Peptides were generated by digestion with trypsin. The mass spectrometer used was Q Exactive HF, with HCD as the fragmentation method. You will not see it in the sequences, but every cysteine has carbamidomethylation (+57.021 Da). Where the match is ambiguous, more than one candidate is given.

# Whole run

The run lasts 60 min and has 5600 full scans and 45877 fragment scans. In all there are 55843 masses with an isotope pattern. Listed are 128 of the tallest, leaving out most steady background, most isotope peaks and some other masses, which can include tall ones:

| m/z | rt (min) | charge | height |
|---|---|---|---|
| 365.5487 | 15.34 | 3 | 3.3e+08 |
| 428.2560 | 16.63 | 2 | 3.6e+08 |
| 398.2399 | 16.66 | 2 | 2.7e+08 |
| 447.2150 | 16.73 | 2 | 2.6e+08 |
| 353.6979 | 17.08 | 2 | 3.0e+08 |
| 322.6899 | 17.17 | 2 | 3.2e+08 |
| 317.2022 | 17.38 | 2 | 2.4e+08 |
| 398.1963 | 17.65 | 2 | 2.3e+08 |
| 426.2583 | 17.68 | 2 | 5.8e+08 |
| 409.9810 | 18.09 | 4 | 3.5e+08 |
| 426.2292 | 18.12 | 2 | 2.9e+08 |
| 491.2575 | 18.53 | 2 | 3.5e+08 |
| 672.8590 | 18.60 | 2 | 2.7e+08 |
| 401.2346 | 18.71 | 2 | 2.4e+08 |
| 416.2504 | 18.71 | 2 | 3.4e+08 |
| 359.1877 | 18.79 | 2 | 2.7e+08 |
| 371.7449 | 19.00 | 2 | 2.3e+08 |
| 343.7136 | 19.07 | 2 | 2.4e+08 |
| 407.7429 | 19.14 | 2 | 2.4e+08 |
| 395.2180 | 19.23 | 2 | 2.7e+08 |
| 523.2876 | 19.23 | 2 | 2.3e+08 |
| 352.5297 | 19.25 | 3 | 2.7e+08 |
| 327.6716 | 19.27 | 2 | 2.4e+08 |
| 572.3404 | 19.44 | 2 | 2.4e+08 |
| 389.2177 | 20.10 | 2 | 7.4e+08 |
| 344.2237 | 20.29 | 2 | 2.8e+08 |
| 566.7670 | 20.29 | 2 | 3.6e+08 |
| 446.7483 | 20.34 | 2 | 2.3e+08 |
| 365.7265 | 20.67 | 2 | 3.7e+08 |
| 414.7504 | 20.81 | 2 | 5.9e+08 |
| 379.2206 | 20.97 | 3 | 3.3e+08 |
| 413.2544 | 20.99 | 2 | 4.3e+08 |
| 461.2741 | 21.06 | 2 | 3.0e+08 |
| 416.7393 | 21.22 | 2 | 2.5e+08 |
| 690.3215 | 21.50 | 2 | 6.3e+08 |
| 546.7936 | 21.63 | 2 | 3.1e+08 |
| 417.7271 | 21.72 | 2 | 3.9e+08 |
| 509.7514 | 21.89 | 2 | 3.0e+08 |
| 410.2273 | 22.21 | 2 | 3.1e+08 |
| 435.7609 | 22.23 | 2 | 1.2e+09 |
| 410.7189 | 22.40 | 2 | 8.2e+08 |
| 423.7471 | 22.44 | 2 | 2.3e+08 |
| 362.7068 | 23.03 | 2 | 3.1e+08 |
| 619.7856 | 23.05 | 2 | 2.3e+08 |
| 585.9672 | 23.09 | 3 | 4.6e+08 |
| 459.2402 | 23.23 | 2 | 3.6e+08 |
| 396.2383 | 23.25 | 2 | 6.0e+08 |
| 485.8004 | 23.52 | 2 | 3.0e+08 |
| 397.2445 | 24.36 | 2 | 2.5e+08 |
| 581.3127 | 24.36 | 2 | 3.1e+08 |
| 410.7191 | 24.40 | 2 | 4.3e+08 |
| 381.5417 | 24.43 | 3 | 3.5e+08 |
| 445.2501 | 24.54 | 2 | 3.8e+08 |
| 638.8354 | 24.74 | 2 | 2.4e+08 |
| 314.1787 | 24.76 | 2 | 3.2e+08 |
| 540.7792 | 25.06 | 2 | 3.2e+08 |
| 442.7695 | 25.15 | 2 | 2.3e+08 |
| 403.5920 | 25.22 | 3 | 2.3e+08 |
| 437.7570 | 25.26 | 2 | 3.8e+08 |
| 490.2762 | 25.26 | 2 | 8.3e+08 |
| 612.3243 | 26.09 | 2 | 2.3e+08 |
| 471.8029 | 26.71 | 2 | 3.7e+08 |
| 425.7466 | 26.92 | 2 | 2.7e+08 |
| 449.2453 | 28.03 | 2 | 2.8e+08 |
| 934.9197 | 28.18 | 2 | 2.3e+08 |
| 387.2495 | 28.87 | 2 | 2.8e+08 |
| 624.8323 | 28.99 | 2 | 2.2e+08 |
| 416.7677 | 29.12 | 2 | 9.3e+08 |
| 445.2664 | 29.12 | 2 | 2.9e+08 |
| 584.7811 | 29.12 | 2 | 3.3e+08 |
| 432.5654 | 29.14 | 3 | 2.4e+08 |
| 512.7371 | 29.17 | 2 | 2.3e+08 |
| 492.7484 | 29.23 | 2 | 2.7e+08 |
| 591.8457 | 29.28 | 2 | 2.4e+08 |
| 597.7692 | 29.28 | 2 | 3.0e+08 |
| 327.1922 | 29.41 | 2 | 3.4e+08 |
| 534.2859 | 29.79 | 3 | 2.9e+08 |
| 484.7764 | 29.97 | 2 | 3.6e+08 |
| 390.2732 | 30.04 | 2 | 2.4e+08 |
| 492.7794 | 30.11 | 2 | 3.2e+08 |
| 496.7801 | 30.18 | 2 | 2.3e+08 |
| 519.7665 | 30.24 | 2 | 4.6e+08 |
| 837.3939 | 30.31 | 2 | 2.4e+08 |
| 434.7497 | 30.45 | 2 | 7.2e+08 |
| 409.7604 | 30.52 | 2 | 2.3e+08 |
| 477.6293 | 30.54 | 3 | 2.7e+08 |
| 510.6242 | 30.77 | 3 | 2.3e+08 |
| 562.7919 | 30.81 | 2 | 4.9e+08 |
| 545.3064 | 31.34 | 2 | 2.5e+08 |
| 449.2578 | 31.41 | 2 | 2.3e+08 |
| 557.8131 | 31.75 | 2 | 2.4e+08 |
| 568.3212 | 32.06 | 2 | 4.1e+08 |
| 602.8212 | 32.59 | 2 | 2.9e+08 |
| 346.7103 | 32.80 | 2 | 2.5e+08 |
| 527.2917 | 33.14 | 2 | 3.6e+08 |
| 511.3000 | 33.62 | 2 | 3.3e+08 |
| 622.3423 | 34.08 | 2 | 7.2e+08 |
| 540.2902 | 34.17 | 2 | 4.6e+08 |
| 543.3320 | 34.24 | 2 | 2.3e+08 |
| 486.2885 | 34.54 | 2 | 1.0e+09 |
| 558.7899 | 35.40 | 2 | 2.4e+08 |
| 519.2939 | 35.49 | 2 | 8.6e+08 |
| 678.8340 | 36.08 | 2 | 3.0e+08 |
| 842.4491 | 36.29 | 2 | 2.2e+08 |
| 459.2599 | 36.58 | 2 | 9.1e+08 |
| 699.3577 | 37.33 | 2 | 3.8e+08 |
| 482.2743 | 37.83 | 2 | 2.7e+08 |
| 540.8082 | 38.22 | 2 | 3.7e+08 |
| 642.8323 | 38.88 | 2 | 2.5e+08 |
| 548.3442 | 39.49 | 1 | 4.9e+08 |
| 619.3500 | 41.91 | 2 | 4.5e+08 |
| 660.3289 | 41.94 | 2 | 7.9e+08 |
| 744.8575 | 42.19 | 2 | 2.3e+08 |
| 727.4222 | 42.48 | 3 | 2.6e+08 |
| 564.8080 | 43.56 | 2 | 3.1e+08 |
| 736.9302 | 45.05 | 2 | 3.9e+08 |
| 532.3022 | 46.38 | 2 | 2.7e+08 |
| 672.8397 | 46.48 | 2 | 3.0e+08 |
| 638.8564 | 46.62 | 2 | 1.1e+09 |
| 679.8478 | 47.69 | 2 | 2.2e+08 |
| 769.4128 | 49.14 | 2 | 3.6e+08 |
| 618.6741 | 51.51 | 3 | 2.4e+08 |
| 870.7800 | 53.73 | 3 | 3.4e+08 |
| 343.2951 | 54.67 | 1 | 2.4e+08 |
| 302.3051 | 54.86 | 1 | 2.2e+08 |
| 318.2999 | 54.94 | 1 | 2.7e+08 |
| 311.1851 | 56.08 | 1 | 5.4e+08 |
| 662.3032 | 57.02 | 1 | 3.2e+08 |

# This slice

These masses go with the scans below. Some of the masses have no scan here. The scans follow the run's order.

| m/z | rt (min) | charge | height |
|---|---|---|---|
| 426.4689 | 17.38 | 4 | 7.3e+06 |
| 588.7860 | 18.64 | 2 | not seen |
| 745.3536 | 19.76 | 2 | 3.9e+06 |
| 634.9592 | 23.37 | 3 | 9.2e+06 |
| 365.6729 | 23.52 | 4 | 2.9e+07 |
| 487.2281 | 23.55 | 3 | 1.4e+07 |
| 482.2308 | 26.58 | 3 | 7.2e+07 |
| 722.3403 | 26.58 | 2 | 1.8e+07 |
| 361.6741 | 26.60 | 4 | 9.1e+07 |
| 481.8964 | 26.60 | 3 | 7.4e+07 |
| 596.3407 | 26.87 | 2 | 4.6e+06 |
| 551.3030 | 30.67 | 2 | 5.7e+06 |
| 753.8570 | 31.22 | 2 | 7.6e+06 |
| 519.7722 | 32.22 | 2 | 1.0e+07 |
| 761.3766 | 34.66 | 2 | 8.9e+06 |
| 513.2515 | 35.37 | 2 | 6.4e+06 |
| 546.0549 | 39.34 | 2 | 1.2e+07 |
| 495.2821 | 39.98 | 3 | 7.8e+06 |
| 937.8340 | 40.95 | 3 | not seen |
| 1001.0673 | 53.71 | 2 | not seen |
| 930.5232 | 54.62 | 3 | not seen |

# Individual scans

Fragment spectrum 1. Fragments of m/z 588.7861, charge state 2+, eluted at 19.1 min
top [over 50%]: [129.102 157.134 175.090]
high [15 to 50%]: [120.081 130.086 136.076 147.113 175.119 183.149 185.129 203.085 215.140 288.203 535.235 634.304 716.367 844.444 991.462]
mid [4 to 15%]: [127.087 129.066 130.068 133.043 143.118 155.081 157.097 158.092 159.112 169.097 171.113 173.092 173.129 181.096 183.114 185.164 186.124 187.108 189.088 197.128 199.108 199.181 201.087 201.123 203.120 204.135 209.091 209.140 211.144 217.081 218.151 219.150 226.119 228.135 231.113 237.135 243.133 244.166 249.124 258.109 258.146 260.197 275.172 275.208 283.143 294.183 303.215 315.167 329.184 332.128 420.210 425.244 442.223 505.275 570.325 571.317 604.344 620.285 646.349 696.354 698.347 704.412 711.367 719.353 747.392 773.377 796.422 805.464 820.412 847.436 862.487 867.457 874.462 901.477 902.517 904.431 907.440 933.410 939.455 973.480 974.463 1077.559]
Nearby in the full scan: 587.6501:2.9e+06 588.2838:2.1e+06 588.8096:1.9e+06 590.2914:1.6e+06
Peak identities: y1 +K = 147.113; y2 +G = 204.135; y4 +SE = 420.210; y5 +D = 535.235; y6 +V = 634.304; y7 +I = 747.392; y8 +P = 844.444; y9 +E = 973.480; b2 +MA = 203.085; b3 +E = 332.128; y1-H2O = 129.102; y1-NH3 = 130.086; y2-H2O = 186.124; y2-NH3 = 187.108; y3-H2O = 315.167; a2 = 175.090
Ranking:
1. MAEPIVDSEGK via the M+1 peak | 0.99

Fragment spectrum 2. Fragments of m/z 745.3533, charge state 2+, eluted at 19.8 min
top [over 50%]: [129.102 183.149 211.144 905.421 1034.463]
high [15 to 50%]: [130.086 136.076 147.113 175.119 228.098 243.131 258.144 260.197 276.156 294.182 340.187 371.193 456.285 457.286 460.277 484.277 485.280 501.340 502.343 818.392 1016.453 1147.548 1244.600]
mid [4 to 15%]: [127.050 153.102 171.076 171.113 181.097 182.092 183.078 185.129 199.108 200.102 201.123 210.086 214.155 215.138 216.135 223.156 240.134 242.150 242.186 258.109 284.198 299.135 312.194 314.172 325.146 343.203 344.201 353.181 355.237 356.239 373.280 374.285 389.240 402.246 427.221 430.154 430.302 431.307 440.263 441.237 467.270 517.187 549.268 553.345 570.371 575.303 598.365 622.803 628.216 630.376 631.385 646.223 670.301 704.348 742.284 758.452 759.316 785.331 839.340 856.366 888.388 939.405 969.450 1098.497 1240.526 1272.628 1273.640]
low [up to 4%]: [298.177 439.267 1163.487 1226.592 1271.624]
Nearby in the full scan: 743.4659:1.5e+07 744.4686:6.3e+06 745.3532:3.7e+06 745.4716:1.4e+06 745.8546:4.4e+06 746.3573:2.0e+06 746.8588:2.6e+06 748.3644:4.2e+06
Peak identities: y1 +K = 147.113; y2 +E = 276.156; y3 +I = 389.240; y4 +A = 460.277; y5 +D = 575.303; y6 +E = 704.348; y7 +N = 818.392; y8 +S = 905.421; y9 +E = 1034.463; y10 +L = 1147.548; y11 +P = 1244.600; y11++ = 622.803; y1-H2O = 129.102; y1-NH3 = 130.086; y2-H2O = 258.144; y8-NH3 = 888.388; y9-H2O = 1016.453; y11-H2O = 1226.592; b2-H2O = 127.050; b3-H2O = 228.098; internal-TPL-H2O = 294.182; internal-TPL = 312.194; internal-AIE = 314.172; internal-PLE = 340.187; internal-PLES = 427.221; internal-NEDA = 430.154; internal-TPLE = 441.237; internal-PLESNE = 670.301
Ranking:
1. GSTPLESNEDAIEK | 0.99

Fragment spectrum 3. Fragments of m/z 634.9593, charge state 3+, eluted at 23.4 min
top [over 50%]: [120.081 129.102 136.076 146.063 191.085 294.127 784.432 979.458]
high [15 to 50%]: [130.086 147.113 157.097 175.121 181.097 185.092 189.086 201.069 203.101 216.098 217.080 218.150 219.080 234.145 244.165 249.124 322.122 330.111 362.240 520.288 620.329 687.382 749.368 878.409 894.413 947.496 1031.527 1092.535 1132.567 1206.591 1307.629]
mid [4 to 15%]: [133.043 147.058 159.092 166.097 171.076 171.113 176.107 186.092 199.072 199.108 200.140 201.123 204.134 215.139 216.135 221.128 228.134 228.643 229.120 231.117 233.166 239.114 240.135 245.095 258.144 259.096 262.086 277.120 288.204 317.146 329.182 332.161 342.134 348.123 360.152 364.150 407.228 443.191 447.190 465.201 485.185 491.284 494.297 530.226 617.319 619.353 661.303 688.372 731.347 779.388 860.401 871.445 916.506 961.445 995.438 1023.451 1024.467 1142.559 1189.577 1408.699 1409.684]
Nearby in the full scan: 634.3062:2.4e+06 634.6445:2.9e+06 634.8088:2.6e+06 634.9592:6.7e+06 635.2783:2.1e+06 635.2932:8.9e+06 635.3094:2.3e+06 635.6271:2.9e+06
Peak identities: y1 +K = 147.113; y2 +S = 234.145; y3 +K = 362.240; y4 +E = 491.284; y5 +E = 620.329; y6 +E = 749.368; y7 +E = 878.409; y8 +T = 979.458; y9 +L = 1092.535; y10 +N = 1206.591; y11 +T = 1307.629; y12 +T = 1408.699; b2 +MS = 219.080; b3 +E = 348.123; y1-H2O = 129.102; y1-NH3 = 130.086; y2-H2O = 216.135; y6-H2O = 731.347; y7-H2O = 860.401; y8-H2O = 961.445; b2-H2O = 201.069; b3-H2O = 330.111; a2 = 191.085; internal-TTN = 317.146; internal-TNL = 329.182; internal-SEF = 364.150; internal-SEFT = 465.201; imm(F) = 120.081
Ranking:
1. MSEFTTNLTEEEEKSK | 0.99

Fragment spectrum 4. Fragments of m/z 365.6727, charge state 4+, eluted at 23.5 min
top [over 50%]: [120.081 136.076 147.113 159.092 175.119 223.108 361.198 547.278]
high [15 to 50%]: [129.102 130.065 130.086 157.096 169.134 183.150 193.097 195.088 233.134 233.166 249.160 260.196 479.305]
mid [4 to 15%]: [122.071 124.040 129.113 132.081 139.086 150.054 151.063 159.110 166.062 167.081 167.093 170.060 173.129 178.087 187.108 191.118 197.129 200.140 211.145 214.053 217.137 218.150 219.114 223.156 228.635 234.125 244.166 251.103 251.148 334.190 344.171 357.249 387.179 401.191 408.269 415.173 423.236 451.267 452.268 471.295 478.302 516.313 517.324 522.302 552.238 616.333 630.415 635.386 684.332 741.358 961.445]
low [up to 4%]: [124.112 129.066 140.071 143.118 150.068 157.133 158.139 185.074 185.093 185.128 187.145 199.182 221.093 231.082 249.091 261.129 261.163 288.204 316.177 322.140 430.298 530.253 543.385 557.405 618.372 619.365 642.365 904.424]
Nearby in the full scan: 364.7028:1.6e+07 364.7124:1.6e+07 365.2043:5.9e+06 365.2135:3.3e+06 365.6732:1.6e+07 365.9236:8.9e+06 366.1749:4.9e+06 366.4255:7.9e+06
Peak identities: y1 +R = 175.119; y2 +W = 361.198; y3 +W = 547.278; y4 +H = 684.332; y5 +G = 741.358; y6 +Y = 904.424; y7 +G = 961.445; b2 +TM[+15.9949] = 249.091; y2-NH3 = 344.171; y3-NH3 = 530.253; b2-CH4SO = 185.093; b2-H2O = 231.082; a2 = 221.093; internal-HGYG = 415.173; imm(R) = 129.113; imm(Y) = 136.076; imm(W) = 159.092
Ranking:
1. TM[+15.9949]LHGYGHWWR | 0.98

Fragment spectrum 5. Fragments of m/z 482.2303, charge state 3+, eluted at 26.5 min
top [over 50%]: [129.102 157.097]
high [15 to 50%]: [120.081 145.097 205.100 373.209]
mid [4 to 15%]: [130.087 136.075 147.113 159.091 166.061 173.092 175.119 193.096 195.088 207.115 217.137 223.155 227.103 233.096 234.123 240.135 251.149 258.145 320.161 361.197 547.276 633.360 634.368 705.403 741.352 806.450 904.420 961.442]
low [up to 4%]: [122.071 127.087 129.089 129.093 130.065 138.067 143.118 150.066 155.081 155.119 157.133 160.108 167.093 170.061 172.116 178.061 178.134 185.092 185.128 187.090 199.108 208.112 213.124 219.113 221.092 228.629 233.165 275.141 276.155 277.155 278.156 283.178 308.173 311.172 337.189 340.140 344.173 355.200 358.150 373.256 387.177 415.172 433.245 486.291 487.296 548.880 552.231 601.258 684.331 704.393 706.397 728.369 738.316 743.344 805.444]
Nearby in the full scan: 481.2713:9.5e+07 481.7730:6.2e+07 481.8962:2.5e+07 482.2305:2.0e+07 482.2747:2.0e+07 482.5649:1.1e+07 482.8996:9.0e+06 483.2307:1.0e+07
Peak identities: y1 +R = 175.119; y2 +W = 361.197; y3 +W = 547.276; y4 +H = 684.331; y5 +G = 741.352; y6 +Y = 904.420; y7 +G = 961.442; b2 +TM = 233.096; y2-NH3 = 344.173; a2 = 205.100; imm(Y) = 136.075; imm(W) = 159.091
Ranking:
1. TMLHGYGHWWR via the M+1 peak | 0.99

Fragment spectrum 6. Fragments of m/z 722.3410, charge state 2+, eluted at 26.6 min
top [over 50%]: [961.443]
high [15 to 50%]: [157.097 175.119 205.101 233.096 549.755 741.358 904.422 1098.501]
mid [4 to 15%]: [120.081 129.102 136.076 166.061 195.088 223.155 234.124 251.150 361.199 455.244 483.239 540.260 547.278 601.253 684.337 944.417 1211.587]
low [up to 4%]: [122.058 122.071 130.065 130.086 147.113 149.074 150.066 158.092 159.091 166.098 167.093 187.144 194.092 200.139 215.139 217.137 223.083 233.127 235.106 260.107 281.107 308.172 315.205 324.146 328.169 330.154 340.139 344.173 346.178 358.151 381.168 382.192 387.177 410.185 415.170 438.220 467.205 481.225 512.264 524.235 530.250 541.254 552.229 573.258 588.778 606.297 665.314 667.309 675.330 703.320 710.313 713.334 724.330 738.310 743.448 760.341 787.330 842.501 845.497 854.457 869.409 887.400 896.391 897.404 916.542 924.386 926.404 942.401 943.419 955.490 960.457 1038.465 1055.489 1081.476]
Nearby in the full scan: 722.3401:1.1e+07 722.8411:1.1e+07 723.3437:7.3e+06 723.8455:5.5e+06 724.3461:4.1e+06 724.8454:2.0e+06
Against scan 4, this peptide measures about 15.99 Da lighter. Recurring here: that scan's y1, y2, y3, y4, y5, y6 and y7. Shifted by that mass: scan 4's b2 to 233.096.
Peak identities: y1 +R = 175.119; y2 +W = 361.199; y3 +W = 547.278; y4 +H = 684.337; y5 +G = 741.358; y6 +Y = 904.422; y7 +G = 961.443; y7++ = 481.225; y8 +H = 1098.501; y8++ = 549.755; y9 +L = 1211.587; y9++ = 606.297; b2 +TM = 233.096; b3 +L = 346.178; b4 +H = 483.239; b5 +G = 540.260; b6 +Y = 703.320; b7 +G = 760.341; b8 +H = 897.404; y1-NH3 = 158.092; y2-NH3 = 344.173; y3-NH3 = 530.250; y4-NH3 = 667.309; y5-NH3 = 724.330; y6-NH3 = 887.400; y7-NH3 = 944.417; y8-NH3 = 1081.476; b3-H2O = 328.169; a2 = 205.101; a4 = 455.244; a5 = 512.264; a6 = 675.330; a8 = 869.409; prec-H2O++ = 713.334; internal-HG-CO = 167.093; internal-HG = 195.088; internal-LH-CO = 223.155; internal-LH = 251.150; internal-LHG = 308.172; internal-HW = 324.146; internal-HGY = 358.151; internal-GHW = 381.168; internal-MLH = 382.192; internal-HGYG = 415.170; imm(Y) = 136.076; imm(W) = 159.091
Ranking:
1. TMLHGYGHWWR | 0.99

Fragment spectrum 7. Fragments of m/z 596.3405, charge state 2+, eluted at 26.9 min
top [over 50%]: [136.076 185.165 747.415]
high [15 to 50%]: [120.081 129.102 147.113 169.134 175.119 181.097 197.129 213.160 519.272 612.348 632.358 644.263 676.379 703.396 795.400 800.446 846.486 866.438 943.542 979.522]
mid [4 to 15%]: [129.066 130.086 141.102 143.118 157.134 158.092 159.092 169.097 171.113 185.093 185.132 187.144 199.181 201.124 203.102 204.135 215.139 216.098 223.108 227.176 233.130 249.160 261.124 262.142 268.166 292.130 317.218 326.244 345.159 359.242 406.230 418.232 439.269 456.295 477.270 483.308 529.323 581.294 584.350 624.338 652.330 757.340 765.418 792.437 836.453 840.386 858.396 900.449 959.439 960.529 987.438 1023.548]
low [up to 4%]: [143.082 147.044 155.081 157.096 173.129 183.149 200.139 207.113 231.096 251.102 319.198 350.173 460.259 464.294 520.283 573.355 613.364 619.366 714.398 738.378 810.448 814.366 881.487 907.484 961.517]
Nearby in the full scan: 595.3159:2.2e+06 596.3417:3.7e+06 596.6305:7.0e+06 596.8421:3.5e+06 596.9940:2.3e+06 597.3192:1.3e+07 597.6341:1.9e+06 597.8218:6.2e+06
Peak identities: y1 +K = 147.113; y3 +TA = 319.198; y4 +S = 406.230; y5 +A = 477.270; y6 +F = 624.338; y7 +N = 738.378; y8 +G = 795.400; y9 +A = 866.438; y10 +I = 979.522; b2 +VL = 213.160; b3 +I = 326.244; y1-H2O = 129.102; y1-NH3 = 130.086; y2-H2O = 200.139; y2-NH3 = 201.124; y10-H2O = 961.517; a2 = 185.165; imm(F) = 120.081
Ranking:
1. VLIAGNFASTAK | 0.99
Further peaks fit a co-eluting peptide: YSPVAGYPALR/2 at m/z 597.32, with y1 = 175.119; b2 = 251.102; y3 = 359.242; y4 = 456.295; y6 = 676.379; y7 = 747.415; y8 = 846.486; y9 = 943.542

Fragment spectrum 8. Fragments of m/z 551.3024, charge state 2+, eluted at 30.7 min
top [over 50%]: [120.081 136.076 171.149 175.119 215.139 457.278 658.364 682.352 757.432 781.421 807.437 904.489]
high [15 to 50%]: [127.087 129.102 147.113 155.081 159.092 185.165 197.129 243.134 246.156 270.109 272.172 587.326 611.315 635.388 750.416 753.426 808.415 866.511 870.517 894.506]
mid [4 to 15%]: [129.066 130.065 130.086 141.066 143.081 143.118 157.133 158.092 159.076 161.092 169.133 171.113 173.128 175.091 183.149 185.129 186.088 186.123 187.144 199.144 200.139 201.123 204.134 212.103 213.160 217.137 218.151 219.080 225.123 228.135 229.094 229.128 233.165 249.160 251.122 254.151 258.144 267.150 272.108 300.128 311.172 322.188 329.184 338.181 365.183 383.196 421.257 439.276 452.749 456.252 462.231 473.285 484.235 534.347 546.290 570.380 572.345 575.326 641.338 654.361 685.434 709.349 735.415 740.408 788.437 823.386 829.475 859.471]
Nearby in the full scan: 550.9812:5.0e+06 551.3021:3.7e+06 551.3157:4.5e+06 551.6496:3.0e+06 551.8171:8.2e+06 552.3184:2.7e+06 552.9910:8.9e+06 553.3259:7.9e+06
Peak identities: y1 +K = 147.113; y2 +G = 204.134; y5 +PGV = 457.278; y8 +SMI = 788.437; y9 +A = 859.471; b2 +EL = 243.134; y1-H2O = 129.102; y1-NH3 = 130.086; y2-H2O = 186.123; b2-H2O = 225.123; b4-H2O = 383.196; a2 = 215.139
Ranking:
1. ELASMIPGVGK | 0.90
Further peaks fit a co-eluting peptide: RPELDAVIVANNIAR/3 at m/z 550.98, with y1 = 175.119; y2 = 246.156; y4 = 473.285; y5 = 587.326; b5 = 611.315; y6 = 658.364; b6 = 682.352; y7 = 757.432; b7 = 781.421; y8 = 870.517; b8 = 894.506

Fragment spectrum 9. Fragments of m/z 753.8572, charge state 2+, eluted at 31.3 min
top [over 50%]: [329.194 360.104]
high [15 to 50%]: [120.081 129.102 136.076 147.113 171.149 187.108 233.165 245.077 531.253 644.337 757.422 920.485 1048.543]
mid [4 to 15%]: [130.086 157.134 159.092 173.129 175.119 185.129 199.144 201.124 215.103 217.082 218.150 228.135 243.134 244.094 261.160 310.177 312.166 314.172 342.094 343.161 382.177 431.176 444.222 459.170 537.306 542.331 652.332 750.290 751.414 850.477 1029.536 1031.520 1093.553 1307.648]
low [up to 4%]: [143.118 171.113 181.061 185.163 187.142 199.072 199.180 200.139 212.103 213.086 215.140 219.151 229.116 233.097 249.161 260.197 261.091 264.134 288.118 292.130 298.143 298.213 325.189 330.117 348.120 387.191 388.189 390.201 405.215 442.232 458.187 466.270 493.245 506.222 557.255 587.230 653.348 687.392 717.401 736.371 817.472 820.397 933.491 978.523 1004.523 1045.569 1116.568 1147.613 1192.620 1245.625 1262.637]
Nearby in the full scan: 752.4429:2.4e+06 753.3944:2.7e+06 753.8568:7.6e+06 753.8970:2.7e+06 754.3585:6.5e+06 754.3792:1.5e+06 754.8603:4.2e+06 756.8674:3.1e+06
Peak identities: y1 +R = 175.119; y3 +PG = 329.194; y4 +D = 444.222; y5 +S = 531.253; y6 +L = 644.337; y7 +L = 757.422; y8 +Y = 920.485; y9 +Q = 1048.543; y10 +V = 1147.613; y11 +D = 1262.637; b2 +DE = 245.077; b3 +D = 360.104; b4 +V = 459.170; b5 +Q = 587.230; b6 +Y = 750.290; y3-NH3 = 312.166; y9-NH3 = 1031.520; b3-H2O = 342.094; a2 = 217.082; a4 = 431.176; internal-LS-CO = 173.129; internal-DV-CO = 187.108; internal-VQ-CO = 200.139; internal-LS = 201.124; internal-DP = 213.086; internal-DV = 215.103; internal-VQ = 228.135; internal-QY-CO = 264.134; internal-QY = 292.130; internal-DVQ = 343.161; internal-QYL = 405.215; internal-DVQY = 506.222; imm(Y) = 136.076
Ranking:
1. DEDVQYLLSDPGR | 0.99

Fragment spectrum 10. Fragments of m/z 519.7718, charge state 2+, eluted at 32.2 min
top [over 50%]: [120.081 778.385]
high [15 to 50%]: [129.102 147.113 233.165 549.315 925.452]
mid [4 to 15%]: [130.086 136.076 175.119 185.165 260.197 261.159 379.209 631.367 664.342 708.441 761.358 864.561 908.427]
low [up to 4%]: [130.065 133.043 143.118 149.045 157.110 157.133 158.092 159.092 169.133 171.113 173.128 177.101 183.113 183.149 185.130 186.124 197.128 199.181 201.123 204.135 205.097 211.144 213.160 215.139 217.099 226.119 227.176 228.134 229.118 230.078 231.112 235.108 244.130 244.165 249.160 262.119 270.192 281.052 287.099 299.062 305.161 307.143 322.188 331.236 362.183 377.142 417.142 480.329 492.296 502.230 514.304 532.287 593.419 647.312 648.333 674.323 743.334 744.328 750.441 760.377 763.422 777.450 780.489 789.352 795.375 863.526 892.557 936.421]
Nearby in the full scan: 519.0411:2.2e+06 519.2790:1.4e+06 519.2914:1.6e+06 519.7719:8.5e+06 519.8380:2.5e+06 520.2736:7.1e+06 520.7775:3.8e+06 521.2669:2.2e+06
Peak identities: y1 +R = 175.119; y2 +F = 322.188; y3 +G = 379.209; y4 +L = 492.296; y5 +G = 549.315; y6 +D = 664.342; y7 +N = 778.385; y8 +F = 925.452; b2 +LF = 261.159; y1-H2O = 157.110; y1-NH3 = 158.092; y2-NH3 = 305.161; y3-NH3 = 362.183; y5-NH3 = 532.287; y6-NH3 = 647.312; y7-H2O = 760.377; y7-NH3 = 761.358; y8-NH3 = 908.427; a2 = 233.165; internal-GL-CO = 143.118; internal-GL = 171.113; internal-GF-CO = 177.101; internal-GF = 205.097; internal-GLG = 228.134; internal-ND = 230.078; internal-FN = 262.119; internal-NDG = 287.099; imm(F) = 120.081
Ranking:
1. LFNDGLGFR | 0.99

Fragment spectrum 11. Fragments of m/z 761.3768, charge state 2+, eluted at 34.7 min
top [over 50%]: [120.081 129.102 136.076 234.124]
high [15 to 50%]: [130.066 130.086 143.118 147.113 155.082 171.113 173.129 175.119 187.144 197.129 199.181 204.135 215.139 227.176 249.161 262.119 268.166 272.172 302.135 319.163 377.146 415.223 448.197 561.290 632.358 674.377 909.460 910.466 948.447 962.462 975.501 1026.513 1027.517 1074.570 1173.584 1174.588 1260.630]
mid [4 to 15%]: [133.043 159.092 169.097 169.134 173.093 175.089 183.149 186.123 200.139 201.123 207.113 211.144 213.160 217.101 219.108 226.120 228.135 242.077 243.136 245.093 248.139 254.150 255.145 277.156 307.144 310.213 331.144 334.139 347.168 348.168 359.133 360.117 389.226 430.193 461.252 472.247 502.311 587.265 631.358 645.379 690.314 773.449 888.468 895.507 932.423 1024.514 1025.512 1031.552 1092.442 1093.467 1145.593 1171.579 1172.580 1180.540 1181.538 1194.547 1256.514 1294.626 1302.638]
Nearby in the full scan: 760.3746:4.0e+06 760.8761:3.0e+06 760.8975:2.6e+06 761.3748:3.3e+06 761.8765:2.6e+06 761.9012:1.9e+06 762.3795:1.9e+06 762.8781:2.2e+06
Peak identities: y1 +K = 147.113; y2 +G = 204.135; y3 +D = 319.163; y5 +IE = 561.290; y6 +L = 674.377; y7 +V = 773.449; y8 +D = 888.468; y9 +S = 975.501; y10 +V = 1074.570; y11 +A = 1145.593; y12 +D = 1260.630; b2 +NF = 262.119; b3 +D = 377.146; y1-H2O = 129.102; y1-NH3 = 130.086; y2-H2O = 186.123; y3-NH3 = 302.135; y4-H2O = 430.193; b2-NH3 = 245.093; b3-H2O = 359.133; b3-NH3 = 360.117; a2 = 234.124; internal-FDA = 334.139; imm(F) = 120.081
Ranking:
1. NFDAVSDVLIEDGK | 0.99

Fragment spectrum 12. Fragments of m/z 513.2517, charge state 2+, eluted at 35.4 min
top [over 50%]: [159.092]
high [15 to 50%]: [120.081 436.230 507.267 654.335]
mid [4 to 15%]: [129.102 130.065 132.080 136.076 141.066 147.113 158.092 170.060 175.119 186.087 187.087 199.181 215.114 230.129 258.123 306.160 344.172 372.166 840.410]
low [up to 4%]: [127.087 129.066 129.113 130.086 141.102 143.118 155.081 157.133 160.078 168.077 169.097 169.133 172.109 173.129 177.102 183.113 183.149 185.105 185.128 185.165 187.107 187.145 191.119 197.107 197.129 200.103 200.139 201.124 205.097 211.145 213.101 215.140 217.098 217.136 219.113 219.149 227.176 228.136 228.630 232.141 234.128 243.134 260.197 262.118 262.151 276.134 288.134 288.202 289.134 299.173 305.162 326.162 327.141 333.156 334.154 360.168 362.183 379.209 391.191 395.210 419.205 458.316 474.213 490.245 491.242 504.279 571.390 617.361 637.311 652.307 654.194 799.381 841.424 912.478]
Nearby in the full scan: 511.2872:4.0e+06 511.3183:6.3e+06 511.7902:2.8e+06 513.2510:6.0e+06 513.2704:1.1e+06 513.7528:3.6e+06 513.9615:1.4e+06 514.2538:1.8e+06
Peak identities: y1 +R = 175.119; y2 +G = 232.141; y3 +F = 379.209; y4 +G = 436.230; y5 +A = 507.267; y6 +F = 654.335; y7 +W = 840.410; b3 +GGA = 186.087; b4 +W = 372.166; y2-NH3 = 215.114; y3-NH3 = 362.183; y4-NH3 = 419.205; y5-NH3 = 490.245; y6-NH3 = 637.311; b3-H2O = 168.077; a3 = 158.092; a4 = 344.172; internal-GA = 129.066; internal-GF-CO = 177.102; internal-FA-CO = 191.119; internal-GF = 205.097; internal-FA = 219.113; internal-AW-CO = 230.129; internal-AW = 258.123; internal-GFG = 262.118; internal-FAG = 276.134; internal-WF-CO = 306.160; internal-AGFG = 333.156; internal-WF = 334.154; imm(F) = 120.081; imm(R) = 129.113; imm(W) = 159.092
Ranking:
1. GGAWFAGFGR | 0.99

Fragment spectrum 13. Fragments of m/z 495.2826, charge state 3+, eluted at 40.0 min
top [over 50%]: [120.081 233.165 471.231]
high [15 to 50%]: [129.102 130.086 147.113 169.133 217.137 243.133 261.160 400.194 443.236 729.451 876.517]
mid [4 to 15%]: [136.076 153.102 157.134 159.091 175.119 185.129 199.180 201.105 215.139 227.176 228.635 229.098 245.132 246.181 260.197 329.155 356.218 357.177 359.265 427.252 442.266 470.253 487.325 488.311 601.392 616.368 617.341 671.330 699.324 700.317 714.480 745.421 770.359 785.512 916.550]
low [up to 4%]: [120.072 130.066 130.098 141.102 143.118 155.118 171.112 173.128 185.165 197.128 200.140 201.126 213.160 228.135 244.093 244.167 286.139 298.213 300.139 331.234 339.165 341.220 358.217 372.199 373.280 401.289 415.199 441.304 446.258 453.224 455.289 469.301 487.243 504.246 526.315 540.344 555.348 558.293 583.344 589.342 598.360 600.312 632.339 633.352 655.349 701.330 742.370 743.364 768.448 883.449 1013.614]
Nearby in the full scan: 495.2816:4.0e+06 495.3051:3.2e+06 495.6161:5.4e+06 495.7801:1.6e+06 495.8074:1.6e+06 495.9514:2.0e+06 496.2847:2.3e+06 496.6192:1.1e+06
Peak identities: y1 +K = 147.113; y2 +V = 246.181; y3 +L = 359.265; y4 +E = 488.311; y5 +L = 601.392; y6 +L = 714.480; y7 +A = 785.512; y8 +M = 916.550; y9 +P = 1013.614; b3 +RGD = 329.155; b4 +A = 400.194; b5 +A = 471.231; b7 +PM = 699.324; b8 +A = 770.359; b9 +L = 883.449; y1-H2O = 129.102; y1-NH3 = 130.086; b5-H2O = 453.224; a4 = 372.199; a5 = 443.236; a7 = 671.330; a8 = 742.370; internal-GDA = 244.093; internal-ALL = 298.213; internal-APM = 300.139; internal-LLE = 356.218; internal-ALLE = 427.252; internal-LELV = 455.289; internal-LLEL = 469.301; internal-PMALLE = 655.349
Ranking:
1. RGDAAPMALLELVK | 0.99

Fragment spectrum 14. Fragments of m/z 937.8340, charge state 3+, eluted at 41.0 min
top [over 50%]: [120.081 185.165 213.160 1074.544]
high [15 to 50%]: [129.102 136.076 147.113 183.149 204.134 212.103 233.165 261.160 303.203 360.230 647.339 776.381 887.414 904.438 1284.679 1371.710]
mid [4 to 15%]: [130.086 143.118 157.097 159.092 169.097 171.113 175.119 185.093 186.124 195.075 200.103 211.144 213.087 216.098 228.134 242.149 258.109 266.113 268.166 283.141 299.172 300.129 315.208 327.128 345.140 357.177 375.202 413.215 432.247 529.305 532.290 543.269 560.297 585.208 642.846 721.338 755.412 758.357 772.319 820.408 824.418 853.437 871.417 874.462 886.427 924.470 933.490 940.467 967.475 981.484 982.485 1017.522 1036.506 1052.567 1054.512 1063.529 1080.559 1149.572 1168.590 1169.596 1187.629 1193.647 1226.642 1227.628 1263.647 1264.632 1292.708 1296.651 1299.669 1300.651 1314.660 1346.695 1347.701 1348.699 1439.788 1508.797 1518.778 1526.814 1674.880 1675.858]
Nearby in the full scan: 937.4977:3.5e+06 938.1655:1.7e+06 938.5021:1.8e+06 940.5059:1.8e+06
Peak identities: y1 +K = 147.113; y2 +G = 204.134; y3 +V = 303.203; y4 +E = 432.247; y5 +Q = 560.297; y6 +S = 647.339; y7 +E = 776.381; y8 +Q = 904.438; y9 +I = 1017.522; y10 +G = 1074.544; y11 +I = 1187.629; y12 +P = 1284.679; y12++ = 642.846; y13 +S = 1371.710; y14 +F = 1518.778; y16 +GV = 1674.880; y22++ = 1169.596; y24++ +FL = 1299.669; b2 +VL = 213.160; b3 +F = 360.230; b11 = 1193.647; b12 +V = 1292.708; b13 +F = 1439.788; b14 +S = 1526.814; y1-H2O = 129.102; y1-NH3 = 130.086; y2-H2O = 186.124; y8-H2O = 886.427; y8-NH3 = 887.414; y25-NH3++ = 1347.701; b7-NH3 = 755.412; b14-H2O = 1508.797; a2 = 185.165; internal-IG-CO = 143.118; internal-GV = 157.097; internal-IG = 171.113; internal-PI-CO = 183.149; internal-SP = 185.093; internal-PI = 211.144; internal-SQ = 216.098; internal-LN = 228.134; internal-LF-CO = 233.165; internal-IQ = 242.149; internal-QE = 258.109; internal-LF = 261.160; internal-PIG = 268.166; internal-NAI = 299.172; internal-NNA = 300.129; internal-QES-H2O = 327.128; internal-QES = 345.140; internal-QEV = 357.177; internal-FLN = 375.202; internal-LNNA = 413.215; imm(F) = 120.081
Ranking:
1. VLFLNNAINHGVFSPIGIQESQEVGK via the M+1 peak | 0.99

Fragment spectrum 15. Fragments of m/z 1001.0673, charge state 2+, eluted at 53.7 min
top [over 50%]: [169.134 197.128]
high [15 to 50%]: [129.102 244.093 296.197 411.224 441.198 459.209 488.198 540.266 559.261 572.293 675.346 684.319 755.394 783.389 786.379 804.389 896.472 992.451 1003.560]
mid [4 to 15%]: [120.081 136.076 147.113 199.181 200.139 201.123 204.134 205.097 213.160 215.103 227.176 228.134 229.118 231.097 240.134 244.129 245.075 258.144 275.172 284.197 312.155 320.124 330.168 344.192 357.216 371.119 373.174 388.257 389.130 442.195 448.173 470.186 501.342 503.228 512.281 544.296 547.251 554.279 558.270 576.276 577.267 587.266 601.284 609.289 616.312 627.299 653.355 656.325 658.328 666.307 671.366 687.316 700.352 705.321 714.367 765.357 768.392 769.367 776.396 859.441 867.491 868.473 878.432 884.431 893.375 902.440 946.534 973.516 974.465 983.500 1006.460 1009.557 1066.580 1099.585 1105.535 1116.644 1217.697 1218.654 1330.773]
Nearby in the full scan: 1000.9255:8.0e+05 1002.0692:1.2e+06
Peak identities: y1 +K = 147.113; y2 +G = 204.134; y3 +A = 275.172; y4 +L = 388.257; y5 +I = 501.342; y9 = 946.534; y10 +G = 1003.560; y11 +L = 1116.644; y12 +T = 1217.697; y13 +L = 1330.773; b2 +DL = 229.118; b3 +T = 330.168; b4 +E = 459.209; b5 +L = 572.293; b6 +V = 671.366; y1-H2O = 129.102; y3-NH3 = 258.144; b3-H2O = 312.155; b4-H2O = 441.198; b5-H2O = 554.279; b6-H2O = 653.355; b8-H2O = 867.491; a2 = 201.123; a5 = 544.296
Ranking:
1. DLTELVLTLGSQMVILAGK | 0.99

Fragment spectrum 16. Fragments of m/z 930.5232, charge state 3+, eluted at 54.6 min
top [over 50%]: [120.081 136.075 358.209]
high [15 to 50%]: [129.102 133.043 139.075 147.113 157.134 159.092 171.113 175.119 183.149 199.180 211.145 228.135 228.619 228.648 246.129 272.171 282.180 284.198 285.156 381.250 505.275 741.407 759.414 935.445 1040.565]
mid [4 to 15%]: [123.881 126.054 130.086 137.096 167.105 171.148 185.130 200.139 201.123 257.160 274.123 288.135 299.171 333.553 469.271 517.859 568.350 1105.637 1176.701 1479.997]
Peak identities: y1 +K = 147.113; y4 +PGG = 358.209; y5 +F = 505.275; y10 = 1105.637; y11 +A = 1176.701; b2 +CL = 274.123; b7 = 759.414; b10 +PLA = 1040.565; y1-H2O = 129.102; y1-NH3 = 130.086; b7-H2O = 741.407; a1 = 133.043; a2 = 246.129; internal-PLA = 282.180; internal-LAV = 284.198; internal-VAN = 285.156; internal-ANI = 299.171; internal-PLAV = 381.250; imm(F) = 120.081
Ranking:
1. CLGTTLIPLAVLCTVANILLFFPGGK via the M+1 peak | 0.80

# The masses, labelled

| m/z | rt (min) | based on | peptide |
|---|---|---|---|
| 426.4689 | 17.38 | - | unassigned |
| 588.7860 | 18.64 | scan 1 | MAEPIVDSEGK via the M+1 peak |
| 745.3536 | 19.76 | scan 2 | GSTPLESNEDAIEK |
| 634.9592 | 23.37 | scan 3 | MSEFTTNLTEEEEKSK |
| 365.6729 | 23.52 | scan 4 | TM[+15.9949]LHGYGHWWR |
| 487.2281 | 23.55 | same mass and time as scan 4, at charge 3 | TM[+15.9949]LHGYGHWWR |
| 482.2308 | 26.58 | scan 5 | TMLHGYGHWWR via the M+1 peak |
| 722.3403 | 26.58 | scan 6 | TMLHGYGHWWR |
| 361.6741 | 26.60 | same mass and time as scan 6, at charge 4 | TMLHGYGHWWR |
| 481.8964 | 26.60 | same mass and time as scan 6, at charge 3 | TMLHGYGHWWR |
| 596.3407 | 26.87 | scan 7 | VLIAGNFASTAK |
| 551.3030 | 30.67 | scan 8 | ELASMIPGVGK |
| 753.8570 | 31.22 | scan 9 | DEDVQYLLSDPGR |
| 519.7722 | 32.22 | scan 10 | LFNDGLGFR |
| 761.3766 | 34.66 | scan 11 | NFDAVSDVLIEDGK |
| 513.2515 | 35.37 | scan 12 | GGAWFAGFGR |
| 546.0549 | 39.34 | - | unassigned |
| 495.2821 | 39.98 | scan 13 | RGDAAPMALLELVK |
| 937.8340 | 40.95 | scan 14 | VLFLNNAINHGVFSPIGIQESQEVGK via the M+1 peak |
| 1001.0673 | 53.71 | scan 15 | DLTELVLTLGSQMVILAGK |
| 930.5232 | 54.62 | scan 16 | CLGTTLIPLAVLCTVANILLFFPGGK via the M+1 peak (uncertain) |